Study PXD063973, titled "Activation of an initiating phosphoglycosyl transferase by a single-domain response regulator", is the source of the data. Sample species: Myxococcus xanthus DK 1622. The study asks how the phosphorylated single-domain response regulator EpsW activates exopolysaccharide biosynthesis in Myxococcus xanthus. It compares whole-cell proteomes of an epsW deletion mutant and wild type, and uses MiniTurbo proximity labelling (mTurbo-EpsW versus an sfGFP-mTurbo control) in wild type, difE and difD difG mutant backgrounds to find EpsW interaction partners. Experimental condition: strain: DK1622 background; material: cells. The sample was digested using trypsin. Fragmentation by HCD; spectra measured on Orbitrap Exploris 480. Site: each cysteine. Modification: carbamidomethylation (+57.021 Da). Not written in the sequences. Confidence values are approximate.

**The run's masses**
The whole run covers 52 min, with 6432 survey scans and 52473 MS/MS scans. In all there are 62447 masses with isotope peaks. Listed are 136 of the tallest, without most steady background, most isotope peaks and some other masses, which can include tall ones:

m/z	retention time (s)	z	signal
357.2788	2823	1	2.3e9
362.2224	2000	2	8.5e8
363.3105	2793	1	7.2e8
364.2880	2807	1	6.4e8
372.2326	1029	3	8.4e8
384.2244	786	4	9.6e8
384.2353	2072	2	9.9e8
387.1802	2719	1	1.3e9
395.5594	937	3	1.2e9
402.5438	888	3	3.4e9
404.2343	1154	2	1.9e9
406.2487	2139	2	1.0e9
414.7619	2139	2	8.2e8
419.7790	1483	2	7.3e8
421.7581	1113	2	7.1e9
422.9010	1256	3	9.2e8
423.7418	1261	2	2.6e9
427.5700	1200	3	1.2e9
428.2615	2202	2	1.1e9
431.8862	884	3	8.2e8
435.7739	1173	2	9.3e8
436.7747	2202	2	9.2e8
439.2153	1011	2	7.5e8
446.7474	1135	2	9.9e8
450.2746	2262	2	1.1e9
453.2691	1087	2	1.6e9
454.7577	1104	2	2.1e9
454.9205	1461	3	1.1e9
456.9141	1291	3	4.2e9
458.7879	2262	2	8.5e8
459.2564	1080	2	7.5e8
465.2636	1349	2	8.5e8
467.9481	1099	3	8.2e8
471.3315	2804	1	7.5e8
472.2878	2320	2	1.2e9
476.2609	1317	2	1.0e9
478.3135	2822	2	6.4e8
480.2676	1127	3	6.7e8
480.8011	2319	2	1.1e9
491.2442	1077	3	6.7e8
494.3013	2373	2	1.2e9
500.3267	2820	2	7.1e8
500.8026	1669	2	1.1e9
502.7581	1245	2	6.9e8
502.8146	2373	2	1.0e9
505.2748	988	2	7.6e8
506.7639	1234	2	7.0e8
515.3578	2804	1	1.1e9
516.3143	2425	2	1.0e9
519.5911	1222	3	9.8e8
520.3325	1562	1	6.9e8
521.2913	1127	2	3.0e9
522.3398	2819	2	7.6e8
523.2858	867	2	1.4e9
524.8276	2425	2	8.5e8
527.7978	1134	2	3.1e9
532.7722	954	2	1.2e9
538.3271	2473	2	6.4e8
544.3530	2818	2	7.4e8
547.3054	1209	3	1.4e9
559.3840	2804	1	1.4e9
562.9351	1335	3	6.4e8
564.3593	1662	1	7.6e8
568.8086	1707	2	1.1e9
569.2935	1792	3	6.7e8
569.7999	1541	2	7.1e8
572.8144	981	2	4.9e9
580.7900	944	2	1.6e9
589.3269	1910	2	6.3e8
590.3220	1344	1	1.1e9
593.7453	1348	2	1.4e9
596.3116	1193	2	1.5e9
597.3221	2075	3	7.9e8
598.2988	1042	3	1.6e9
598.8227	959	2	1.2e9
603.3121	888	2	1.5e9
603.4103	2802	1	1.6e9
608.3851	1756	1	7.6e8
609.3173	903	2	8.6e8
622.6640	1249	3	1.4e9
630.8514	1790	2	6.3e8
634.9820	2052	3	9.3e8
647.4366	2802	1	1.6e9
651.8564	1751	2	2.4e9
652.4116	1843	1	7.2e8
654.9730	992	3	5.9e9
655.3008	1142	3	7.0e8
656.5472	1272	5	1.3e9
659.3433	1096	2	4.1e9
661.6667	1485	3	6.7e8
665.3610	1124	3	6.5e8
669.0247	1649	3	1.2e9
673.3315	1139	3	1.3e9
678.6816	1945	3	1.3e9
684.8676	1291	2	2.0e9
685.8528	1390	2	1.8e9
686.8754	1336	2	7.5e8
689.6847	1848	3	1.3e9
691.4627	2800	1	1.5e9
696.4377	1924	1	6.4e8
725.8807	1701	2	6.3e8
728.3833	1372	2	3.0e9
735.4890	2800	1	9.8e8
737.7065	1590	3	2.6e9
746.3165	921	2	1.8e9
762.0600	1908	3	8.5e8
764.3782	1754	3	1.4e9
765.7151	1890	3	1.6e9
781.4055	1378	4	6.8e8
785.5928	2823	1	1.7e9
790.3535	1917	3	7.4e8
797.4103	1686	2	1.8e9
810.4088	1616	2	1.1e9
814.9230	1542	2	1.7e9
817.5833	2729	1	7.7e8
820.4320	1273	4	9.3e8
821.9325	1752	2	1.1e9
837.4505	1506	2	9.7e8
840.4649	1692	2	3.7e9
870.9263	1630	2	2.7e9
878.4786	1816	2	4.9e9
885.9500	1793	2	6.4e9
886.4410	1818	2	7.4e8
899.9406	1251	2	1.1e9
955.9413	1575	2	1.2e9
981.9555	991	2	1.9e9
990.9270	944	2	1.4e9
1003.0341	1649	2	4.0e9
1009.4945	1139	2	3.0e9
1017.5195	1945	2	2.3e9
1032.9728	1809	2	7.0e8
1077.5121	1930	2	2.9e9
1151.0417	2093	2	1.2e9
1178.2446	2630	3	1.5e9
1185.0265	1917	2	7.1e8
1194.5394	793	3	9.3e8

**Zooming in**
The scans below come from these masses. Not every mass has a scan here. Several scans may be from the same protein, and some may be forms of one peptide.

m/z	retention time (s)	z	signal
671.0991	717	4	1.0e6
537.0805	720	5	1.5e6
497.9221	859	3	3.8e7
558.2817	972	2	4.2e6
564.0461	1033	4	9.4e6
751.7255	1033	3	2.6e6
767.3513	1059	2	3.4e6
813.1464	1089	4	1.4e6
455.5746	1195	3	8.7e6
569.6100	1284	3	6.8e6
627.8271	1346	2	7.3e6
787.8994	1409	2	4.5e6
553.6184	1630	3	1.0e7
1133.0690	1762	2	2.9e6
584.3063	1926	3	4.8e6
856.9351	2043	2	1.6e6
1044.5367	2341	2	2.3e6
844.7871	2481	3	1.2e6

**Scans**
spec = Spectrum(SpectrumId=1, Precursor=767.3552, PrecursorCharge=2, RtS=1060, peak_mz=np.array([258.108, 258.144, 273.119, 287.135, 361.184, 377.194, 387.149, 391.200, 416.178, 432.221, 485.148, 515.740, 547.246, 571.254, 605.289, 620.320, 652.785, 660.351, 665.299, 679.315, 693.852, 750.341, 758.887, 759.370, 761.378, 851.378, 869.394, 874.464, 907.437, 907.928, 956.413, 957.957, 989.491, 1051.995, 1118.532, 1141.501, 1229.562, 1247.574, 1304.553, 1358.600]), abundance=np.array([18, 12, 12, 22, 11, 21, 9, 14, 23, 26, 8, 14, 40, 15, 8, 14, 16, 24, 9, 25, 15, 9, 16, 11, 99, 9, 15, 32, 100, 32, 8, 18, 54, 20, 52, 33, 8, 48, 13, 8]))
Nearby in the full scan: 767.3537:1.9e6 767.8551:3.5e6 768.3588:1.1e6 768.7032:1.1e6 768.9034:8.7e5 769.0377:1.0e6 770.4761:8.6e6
Top hit: SAQEEDITIDAEGR (very high)
Assigned peaks:
y3: 361.184
y4: 432.221
y5: 547.246
y7: 761.378
y8: 874.464
y9: 989.491
y10: 1118.532
y11: 1247.574
b3: 287.135
b4: 416.178
y11-H2O: 1229.562
y12-NH3: 1358.600
y12-H2O++: 679.315
int(QE): 258.108
int(QEE): 387.149

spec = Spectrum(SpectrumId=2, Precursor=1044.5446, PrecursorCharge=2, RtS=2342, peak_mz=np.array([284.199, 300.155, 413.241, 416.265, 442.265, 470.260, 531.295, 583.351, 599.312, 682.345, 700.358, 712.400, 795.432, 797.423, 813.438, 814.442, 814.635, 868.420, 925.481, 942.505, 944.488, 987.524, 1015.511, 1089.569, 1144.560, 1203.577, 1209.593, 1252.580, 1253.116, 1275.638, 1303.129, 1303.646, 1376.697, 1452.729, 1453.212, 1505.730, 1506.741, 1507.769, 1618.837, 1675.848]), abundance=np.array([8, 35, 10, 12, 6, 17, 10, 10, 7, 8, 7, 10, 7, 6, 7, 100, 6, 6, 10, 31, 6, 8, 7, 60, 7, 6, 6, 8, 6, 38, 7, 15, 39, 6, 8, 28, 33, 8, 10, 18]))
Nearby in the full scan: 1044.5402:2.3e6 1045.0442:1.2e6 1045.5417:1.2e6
Top hit: LADLGLETWFQPSVDLQR (low) or LADLGLETWFQPSVDIQR (low)
Mass alone cannot separate the I and L versions.
Assigned peaks for the leading candidate:
y3: 416.265
y4: 531.295
y7: 814.442
y8: 942.505
y9: 1089.569
y10: 1275.638
y11: 1376.697
y12: 1505.730
y13: 1618.837
y14: 1675.848
b3: 300.155
b4: 413.241
b5: 470.260
b6: 583.351
b7: 712.400
b8: 813.438
y6-NH3: 700.358
y7-NH3: 797.423
y8-NH3: 925.481
b8-H2O: 795.432
a5: 442.265
int(LGL): 284.199
y12 isotope: 1506.741

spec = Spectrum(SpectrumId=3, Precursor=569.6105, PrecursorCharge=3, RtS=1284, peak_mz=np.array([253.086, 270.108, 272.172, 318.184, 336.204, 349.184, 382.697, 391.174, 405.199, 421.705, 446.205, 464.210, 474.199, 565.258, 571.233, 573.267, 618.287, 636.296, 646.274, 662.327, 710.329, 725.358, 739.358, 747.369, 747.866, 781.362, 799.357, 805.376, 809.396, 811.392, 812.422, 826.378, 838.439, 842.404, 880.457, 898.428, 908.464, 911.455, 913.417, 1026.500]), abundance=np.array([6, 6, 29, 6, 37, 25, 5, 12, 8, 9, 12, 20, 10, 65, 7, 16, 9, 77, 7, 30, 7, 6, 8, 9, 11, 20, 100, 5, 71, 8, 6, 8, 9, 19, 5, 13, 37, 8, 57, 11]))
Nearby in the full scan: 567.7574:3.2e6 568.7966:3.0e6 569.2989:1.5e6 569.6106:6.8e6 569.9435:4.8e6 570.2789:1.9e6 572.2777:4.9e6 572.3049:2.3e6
Top hit: VHVPGDGFVYATDSSR (very high)
Assigned peaks:
y3: 349.184
y4: 464.210
y5: 565.258
y6: 636.296
y7: 799.357
y8: 898.428
b3: 336.204
b7: 662.327
b8: 809.396
b8++: 405.199
b9: 908.464
y4-H2O: 446.205
y6-H2O: 618.287
y7-H2O++: 391.174
int(PGD): 270.108
int(PGDGF): 474.199
int(PGDGFV): 573.267

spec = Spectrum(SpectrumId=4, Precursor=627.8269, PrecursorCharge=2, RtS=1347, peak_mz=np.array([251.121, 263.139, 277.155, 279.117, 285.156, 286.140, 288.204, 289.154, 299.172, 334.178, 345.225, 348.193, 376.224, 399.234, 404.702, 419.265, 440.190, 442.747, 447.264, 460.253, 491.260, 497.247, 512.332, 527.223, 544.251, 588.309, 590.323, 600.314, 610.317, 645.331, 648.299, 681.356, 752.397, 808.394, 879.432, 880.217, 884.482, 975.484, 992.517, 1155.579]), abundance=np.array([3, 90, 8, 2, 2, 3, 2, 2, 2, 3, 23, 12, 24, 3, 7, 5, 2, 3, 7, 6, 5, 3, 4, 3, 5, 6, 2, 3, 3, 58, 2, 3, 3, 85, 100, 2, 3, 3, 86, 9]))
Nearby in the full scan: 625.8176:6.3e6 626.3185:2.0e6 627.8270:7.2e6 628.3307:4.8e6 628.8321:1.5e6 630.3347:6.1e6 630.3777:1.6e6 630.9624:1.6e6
Top hit: VYLAYGQDGLR (very high)
Assigned peaks:
y2: 288.204
y3: 345.225
y4: 460.253
y5: 588.309
y6: 645.331
y7: 808.394
y7++: 404.702
y8: 879.432
y9: 992.517
y10: 1155.579
b2: 263.139
b3: 376.224
b4: 447.264
y9-NH3: 975.484
a4: 419.265
int(YL): 277.155
int(DGL): 286.140
int(YLA): 348.193

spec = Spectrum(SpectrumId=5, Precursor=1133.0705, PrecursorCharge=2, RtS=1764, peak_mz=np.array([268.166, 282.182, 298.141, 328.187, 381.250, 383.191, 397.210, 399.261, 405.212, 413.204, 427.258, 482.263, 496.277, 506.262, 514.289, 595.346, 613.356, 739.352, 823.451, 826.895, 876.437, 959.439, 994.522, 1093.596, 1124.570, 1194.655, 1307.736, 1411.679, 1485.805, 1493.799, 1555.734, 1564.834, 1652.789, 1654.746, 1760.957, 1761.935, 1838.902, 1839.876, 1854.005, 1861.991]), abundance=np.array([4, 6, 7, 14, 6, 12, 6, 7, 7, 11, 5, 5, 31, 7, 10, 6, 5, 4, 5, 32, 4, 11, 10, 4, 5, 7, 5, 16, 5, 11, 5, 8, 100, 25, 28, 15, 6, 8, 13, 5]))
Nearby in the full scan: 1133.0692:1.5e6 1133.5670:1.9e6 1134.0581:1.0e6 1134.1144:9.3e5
Top hit: IVDVSVPGSPQQVGYYNTWR (high)
Assigned peaks:
y5: 739.352
y7: 959.439
y11: 1411.679
y13: 1555.734
y14: 1652.789
y14++: 826.895
y15++: 876.437
y16: 1838.902
b3: 328.187
b4: 427.258
b5: 514.289
b6: 613.356
b5-H2O: 496.277
b6-H2O: 595.346
a4: 399.261
parent-NH3++: 1124.570

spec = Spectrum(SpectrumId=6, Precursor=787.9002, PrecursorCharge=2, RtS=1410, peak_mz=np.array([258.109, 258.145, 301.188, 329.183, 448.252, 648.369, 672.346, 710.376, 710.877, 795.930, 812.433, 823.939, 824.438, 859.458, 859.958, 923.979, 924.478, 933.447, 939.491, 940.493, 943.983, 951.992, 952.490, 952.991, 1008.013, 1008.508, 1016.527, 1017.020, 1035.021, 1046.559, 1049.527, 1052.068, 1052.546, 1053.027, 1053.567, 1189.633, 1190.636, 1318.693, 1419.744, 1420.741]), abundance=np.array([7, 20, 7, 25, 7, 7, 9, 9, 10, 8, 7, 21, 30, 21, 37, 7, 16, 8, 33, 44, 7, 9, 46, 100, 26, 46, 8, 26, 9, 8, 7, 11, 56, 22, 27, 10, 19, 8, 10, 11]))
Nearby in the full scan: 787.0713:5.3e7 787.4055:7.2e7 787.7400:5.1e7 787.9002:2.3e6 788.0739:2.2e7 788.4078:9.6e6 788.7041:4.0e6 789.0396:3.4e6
Top hit: AGEAEASGVELVSEVK (low)
Assigned peaks:
y10: 1046.559
b3: 258.109
Probable second peptide in the scan: ASVAQGEAGGITQHIGAYSITTAR/3 at m/z 787.07, with b3 258.145, b4 329.183, y4 448.252, y6 648.369, y9 939.491, y11 1189.633

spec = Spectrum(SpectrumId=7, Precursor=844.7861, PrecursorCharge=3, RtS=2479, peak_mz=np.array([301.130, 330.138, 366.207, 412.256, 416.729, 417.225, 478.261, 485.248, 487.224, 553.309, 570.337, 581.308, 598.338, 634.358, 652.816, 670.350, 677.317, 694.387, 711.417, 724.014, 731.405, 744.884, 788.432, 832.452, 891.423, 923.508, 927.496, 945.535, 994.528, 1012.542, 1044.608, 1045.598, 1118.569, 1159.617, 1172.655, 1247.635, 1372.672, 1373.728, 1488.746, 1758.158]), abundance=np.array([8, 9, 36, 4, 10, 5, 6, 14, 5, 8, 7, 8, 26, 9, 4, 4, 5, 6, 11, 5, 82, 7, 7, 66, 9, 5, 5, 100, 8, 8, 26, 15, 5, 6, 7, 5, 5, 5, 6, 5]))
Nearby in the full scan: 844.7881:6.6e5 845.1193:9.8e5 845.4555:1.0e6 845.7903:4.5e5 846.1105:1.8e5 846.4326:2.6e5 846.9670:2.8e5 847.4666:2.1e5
Top hit: LAWNIIETAFSNQVITPGVTTTR (very high)
Assigned peaks:
y4: 478.261
y6: 634.358
y7: 731.405
y7++: 366.207
y8: 832.452
y8++: 416.729
y9: 945.535
y10: 1044.608
y11: 1172.655
y13: 1373.728
b4: 485.248
b5: 598.338
b6: 711.417
b9: 1012.542
b10: 1159.617
b13: 1488.746
b5-NH3: 581.308
b6-NH3: 694.387
b8-H2O: 923.508
b9-H2O: 994.528
a5: 570.337
int(WN): 301.130
int(SNQ): 330.138

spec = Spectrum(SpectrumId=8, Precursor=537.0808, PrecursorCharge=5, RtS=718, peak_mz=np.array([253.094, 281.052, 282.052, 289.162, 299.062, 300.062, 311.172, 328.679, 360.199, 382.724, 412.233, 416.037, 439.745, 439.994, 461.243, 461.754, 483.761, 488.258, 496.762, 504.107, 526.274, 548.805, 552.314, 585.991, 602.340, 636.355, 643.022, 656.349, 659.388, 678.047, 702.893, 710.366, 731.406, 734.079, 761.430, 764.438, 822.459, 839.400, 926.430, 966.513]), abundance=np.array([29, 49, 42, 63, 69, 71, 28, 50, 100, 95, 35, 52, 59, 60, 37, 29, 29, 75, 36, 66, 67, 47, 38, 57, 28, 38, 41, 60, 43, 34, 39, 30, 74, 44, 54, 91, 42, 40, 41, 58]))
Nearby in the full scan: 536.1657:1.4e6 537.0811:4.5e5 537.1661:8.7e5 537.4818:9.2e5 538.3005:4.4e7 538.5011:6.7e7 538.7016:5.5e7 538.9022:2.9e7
Top hit: RPANSPSESPAAEKPNAAAAPAAIHQK (low)
Assigned peaks:
y3: 412.233
y7: 764.438
y7++: 382.724
y18+++: 585.991
b5: 526.274
b7: 710.366
b8: 839.400
b9: 926.430
int(AAAP): 311.172

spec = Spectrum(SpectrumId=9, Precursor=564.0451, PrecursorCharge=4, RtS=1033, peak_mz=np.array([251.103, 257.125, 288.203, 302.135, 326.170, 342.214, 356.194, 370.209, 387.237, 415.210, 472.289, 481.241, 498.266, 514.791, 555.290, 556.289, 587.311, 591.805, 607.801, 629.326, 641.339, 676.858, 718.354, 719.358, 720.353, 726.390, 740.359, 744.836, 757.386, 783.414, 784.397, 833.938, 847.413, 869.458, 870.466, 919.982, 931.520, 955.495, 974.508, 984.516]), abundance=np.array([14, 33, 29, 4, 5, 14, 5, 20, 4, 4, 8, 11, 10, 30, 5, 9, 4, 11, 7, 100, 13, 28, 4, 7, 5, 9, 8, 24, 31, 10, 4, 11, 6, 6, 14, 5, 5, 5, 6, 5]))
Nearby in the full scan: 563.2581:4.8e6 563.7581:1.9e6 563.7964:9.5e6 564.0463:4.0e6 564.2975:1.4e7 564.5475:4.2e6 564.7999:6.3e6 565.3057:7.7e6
Top hit: LTEATATNVAVAHGHAYVTAGAK (very high)
Assigned peaks:
y10: 974.508
y11++: 556.289
y12++: 591.805
y13++: 641.339
y14++: 676.858
y15++: 726.390
y16++: 783.414
y17++: 833.938
y18++: 869.458
y19++: 919.982
y20++: 955.495
b6: 587.311
b3-H2O: 326.170
int(TEA): 302.135
Probable second peptide in the scan: AANLQPEDLR/2 at m/z 563.80, with b3 257.125, y2 288.203, b4 370.209, b5 498.266, y5 629.326, y6 757.386, y7 870.466, y8 984.516

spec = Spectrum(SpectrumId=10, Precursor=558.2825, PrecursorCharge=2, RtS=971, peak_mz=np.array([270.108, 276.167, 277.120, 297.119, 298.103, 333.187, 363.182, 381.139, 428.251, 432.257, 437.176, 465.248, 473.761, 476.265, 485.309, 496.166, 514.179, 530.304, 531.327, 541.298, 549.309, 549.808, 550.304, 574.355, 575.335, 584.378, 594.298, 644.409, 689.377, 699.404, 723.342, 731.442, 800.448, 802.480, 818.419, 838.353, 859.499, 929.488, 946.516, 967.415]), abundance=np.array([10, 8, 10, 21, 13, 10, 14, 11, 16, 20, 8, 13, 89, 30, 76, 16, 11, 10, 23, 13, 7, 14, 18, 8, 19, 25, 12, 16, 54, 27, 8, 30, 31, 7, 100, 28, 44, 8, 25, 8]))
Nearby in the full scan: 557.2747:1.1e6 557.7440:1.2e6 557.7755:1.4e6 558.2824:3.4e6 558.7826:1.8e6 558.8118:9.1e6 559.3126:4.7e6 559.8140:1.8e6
Top hit: EGETDVPAGLK (very high)
Assigned peaks:
y5: 485.309
y6: 584.378
y7: 699.404
y8: 800.448
y9: 929.488
y9++: 465.248
b3-H2O: 298.103
b5-H2O: 514.179
b9-H2O: 838.353
Probable second peptide in the scan: GLKENVIMGR/2 at m/z 558.81, with y3 363.182, b4 428.251, y4 476.265, y5 575.335, y6 689.377, y7 818.419, y8 946.516

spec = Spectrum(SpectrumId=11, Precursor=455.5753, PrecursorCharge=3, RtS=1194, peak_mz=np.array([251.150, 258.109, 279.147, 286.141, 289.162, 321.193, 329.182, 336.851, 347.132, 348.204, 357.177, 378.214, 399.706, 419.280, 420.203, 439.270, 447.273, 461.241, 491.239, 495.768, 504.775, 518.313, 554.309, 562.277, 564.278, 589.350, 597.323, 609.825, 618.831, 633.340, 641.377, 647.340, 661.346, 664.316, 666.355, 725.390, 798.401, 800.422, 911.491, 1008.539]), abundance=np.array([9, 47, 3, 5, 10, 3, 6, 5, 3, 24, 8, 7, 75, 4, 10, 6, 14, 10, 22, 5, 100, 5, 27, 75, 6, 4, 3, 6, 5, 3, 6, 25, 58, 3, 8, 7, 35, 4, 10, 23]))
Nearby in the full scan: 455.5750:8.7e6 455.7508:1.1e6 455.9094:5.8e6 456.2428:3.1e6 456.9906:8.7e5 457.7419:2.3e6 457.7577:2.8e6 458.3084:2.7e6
Top hit: AGEVPLHVAAMGGR (very high)
Assigned peaks:
y3: 289.162
y4: 420.203
y5: 491.239
y6: 562.277
y7: 661.346
y8: 798.401
y8++: 399.706
y9: 911.491
y10: 1008.539
y10++: 504.775
y11++: 554.309
y12++: 618.831
y13++: 647.340
b3: 258.109
b4: 357.177
y12-H2O++: 609.825
a4: 329.182
int(LH): 251.150
int(GEV): 286.141
int(PLH): 348.204
int(VPLH): 447.273
int(PLHVA): 518.313
int(PLHVAA): 589.350

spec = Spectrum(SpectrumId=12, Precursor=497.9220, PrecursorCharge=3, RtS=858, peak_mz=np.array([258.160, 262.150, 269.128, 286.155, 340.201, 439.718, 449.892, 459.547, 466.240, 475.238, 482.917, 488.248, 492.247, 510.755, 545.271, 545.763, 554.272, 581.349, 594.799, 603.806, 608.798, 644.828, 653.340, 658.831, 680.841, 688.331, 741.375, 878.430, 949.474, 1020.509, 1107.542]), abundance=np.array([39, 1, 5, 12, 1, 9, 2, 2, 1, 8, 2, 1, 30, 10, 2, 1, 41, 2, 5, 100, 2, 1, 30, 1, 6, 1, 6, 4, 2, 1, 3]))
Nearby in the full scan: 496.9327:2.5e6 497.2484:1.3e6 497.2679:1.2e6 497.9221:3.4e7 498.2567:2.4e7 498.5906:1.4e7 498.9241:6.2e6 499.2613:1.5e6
Top hit: no reliable match

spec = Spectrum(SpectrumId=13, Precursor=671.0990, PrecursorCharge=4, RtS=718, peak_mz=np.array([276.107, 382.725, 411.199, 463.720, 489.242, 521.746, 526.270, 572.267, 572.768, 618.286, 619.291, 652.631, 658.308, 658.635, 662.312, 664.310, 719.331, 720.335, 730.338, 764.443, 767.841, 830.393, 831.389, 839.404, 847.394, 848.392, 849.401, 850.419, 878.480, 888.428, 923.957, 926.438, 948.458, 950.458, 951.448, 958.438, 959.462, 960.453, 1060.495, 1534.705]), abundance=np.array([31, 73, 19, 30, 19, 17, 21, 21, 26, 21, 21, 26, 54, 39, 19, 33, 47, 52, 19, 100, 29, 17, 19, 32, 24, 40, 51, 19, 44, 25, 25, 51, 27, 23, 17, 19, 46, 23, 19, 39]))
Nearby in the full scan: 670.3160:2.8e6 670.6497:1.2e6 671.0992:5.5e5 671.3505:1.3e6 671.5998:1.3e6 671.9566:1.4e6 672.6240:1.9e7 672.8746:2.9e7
Top hit: RPANSPSESPAAEKPNAAAAPAAIHQK (low)
Assigned peaks:
y7: 764.443
y7++: 382.725
y18++: 878.480
b5: 526.270
b8: 839.404
b9: 926.438
b9++: 463.720
b19++: 923.957
b8-H2O++: 411.199

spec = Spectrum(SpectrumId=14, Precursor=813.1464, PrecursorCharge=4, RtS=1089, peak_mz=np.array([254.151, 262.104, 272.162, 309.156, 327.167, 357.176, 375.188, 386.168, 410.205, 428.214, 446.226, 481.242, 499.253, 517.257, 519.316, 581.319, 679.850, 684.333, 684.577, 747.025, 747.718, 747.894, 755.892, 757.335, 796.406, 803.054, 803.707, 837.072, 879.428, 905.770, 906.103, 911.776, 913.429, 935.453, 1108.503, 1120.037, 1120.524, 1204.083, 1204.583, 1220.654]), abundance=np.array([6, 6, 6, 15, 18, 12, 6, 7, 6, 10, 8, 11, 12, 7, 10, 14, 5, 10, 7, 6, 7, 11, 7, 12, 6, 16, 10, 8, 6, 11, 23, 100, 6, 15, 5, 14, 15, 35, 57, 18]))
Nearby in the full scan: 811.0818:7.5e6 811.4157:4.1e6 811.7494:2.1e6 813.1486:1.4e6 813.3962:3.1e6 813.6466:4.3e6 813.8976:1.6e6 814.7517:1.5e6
Top hit: SSSIAAPGATPAPEEHHDHHPNYLVDGTTIK (high)
Assigned peaks:
y5: 519.316
y11: 1220.654
y13++: 747.894
y19++: 1120.037
y19+++: 747.025
y21++: 1204.083
y21+++: 803.054
y24+++: 879.428
y25+++: 911.776
y26+++: 935.453
b3: 262.104
b4: 375.188
b5: 446.226
y14-H2O++: 796.406
b4-H2O: 357.176
b5-H2O: 428.214
b6-H2O: 499.253
int(SIA-H2O): 254.151
int(SIA): 272.162
int(PGAT): 327.167
y21++ isotope: 1204.583

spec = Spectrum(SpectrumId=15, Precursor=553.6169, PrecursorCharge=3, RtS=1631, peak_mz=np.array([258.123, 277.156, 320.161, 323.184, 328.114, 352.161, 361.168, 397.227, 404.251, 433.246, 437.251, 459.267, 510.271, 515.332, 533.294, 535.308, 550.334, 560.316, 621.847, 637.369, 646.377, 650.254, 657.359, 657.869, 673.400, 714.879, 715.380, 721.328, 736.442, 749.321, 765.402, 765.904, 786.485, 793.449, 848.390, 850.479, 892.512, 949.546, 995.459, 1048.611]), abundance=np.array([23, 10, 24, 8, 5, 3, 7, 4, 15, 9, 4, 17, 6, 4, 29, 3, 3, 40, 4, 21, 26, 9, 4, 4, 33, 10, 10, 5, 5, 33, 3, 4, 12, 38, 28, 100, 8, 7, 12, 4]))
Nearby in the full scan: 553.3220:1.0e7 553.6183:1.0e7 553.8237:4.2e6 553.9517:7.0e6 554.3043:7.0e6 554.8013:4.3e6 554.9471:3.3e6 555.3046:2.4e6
Top hit: ETDAGHGVVFLEGLSK (very high)
Assigned peaks:
y4: 404.251
y5: 533.294
y6: 646.377
y7: 793.449
y7++: 397.227
y8: 892.512
y10: 1048.611
y12++: 621.847
y13++: 657.359
y14++: 714.879
y15++: 765.402
b3-H2O: 328.114
b7-H2O: 650.254
b8-H2O: 749.321
b9-H2O: 848.390
b10-H2O: 995.459
y14++ isotope: 715.380
y15++ isotope: 765.904
Probable second peptide in the scan: GVYLITGGLGR/2 at m/z 553.32, with b3 320.161, b4 433.246, y5 459.267, y6 560.316, y7 673.400, y8 786.485, y9 949.546

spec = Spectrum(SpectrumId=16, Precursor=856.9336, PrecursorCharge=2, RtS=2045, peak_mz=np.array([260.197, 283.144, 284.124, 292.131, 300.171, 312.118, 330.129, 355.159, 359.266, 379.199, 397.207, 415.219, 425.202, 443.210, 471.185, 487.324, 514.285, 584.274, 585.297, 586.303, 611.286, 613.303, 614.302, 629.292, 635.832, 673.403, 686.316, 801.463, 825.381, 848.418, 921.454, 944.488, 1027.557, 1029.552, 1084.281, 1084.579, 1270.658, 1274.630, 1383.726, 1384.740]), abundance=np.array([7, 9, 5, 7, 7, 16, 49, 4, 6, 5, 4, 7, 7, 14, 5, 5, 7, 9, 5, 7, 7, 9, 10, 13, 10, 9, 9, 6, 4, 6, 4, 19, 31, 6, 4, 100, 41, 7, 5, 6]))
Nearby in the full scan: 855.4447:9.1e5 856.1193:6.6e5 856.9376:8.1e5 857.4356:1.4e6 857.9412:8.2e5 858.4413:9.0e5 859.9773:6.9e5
Top hit: EAELWGPEQWQVLK (very high)
Assigned peaks:
y2: 260.197
y3: 359.266
y4: 487.324
y5: 673.403
y6: 801.463
y8: 1027.557
y8++: 514.285
y9: 1084.579
y10: 1270.658
y10++: 635.832
b3: 330.129
b4: 443.210
b5: 629.292
b6: 686.316
b3-H2O: 312.118
b4-H2O: 425.202
b5-H2O: 611.286
a4: 415.219
parent-NH3++: 848.418
int(GPE): 284.124
int(LW): 300.171
int(PEQ): 355.159

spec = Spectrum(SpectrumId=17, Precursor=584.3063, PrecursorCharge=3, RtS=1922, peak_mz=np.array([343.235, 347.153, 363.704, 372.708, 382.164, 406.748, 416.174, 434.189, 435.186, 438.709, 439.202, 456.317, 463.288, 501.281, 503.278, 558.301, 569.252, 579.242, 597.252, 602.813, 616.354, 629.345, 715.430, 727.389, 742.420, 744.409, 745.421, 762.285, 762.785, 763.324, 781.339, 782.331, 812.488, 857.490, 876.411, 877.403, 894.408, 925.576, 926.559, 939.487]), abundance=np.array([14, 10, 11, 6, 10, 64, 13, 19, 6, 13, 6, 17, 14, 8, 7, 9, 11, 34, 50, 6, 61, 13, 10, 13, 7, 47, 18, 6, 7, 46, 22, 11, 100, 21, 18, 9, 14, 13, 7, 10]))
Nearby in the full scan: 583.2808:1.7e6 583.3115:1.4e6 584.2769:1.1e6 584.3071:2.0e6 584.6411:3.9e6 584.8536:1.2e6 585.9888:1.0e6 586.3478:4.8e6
Top hit: unidentified

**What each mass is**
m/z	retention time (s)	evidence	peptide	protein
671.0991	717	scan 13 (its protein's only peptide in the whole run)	RPANSPSESPAAEKPNAAAAPAAIHQK (uncertain)	Uncharacterized protein (Q1D4Q3), if the peptide is right (rests on one peptide)
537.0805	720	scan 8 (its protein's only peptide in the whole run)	RPANSPSESPAAEKPNAAAAPAAIHQK (uncertain)	Uncharacterized protein (Q1D4Q3), if the peptide is right (rests on one peptide)
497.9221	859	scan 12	unknown	-
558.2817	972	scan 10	EGETDVPAGLK	Lipoprotein (Q1CW90)
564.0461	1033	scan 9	LTEATATNVAVAHGHAYVTAGAK	Lipoprotein (Q1D9N0)
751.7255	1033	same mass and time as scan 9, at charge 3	LTEATATNVAVAHGHAYVTAGAK	Lipoprotein (Q1D9N0)
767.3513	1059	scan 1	SAQEEDITIDAEGR	Lipoprotein (Q1CW90)
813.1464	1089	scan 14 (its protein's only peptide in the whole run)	SSSIAAPGATPAPEEHHDHHPNYLVDGTTIK	ctaD (rests on one peptide)
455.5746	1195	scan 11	AGEVPLHVAAMGGR	Lipoprotein (Q1D9N0)
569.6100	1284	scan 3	VHVPGDGFVYATDSSR	Lipoprotein (Q1D9N0)
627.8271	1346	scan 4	VYLAYGQDGLR	Lipoprotein (Q1D9N0)
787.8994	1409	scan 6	AGEAEASGVELVSEVK (uncertain)	Lipoprotein (Q1D9N0), if the peptide is right
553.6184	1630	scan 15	ETDAGHGVVFLEGLSK	Lipoprotein (Q1D9N0)
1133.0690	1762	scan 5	IVDVSVPGSPQQVGYYNTWR	Lipoprotein (Q1D9N0)
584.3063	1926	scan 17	unknown	-
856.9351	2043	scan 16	EAELWGPEQWQVLK	Lipoprotein (Q1CW90)
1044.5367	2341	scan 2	LADLGLETWFQPSVDLQR (I or L uncertain)	Lipoprotein (Q1CW90)
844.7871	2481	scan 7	LAWNIIETAFSNQVITPGVTTTR	Lipoprotein (Q1CW90)

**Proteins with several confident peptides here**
- Scans 1, 2, 7, 10 and 16: 5 peptides of Lipoprotein (MXAN_7220, Q1CW90). These scans cover residues 149-162, 235-257, 267-284, 328-338 and 440-453 of its 468 residues.
- Scans 3, 4, 5, 9, 11 and 15: 6 peptides of Lipoprotein (MXAN_2423, Q1D9N0). These scans cover residues 172-194, 310-323 and 415-477 of its 487 residues. Scan 6 may belong here too.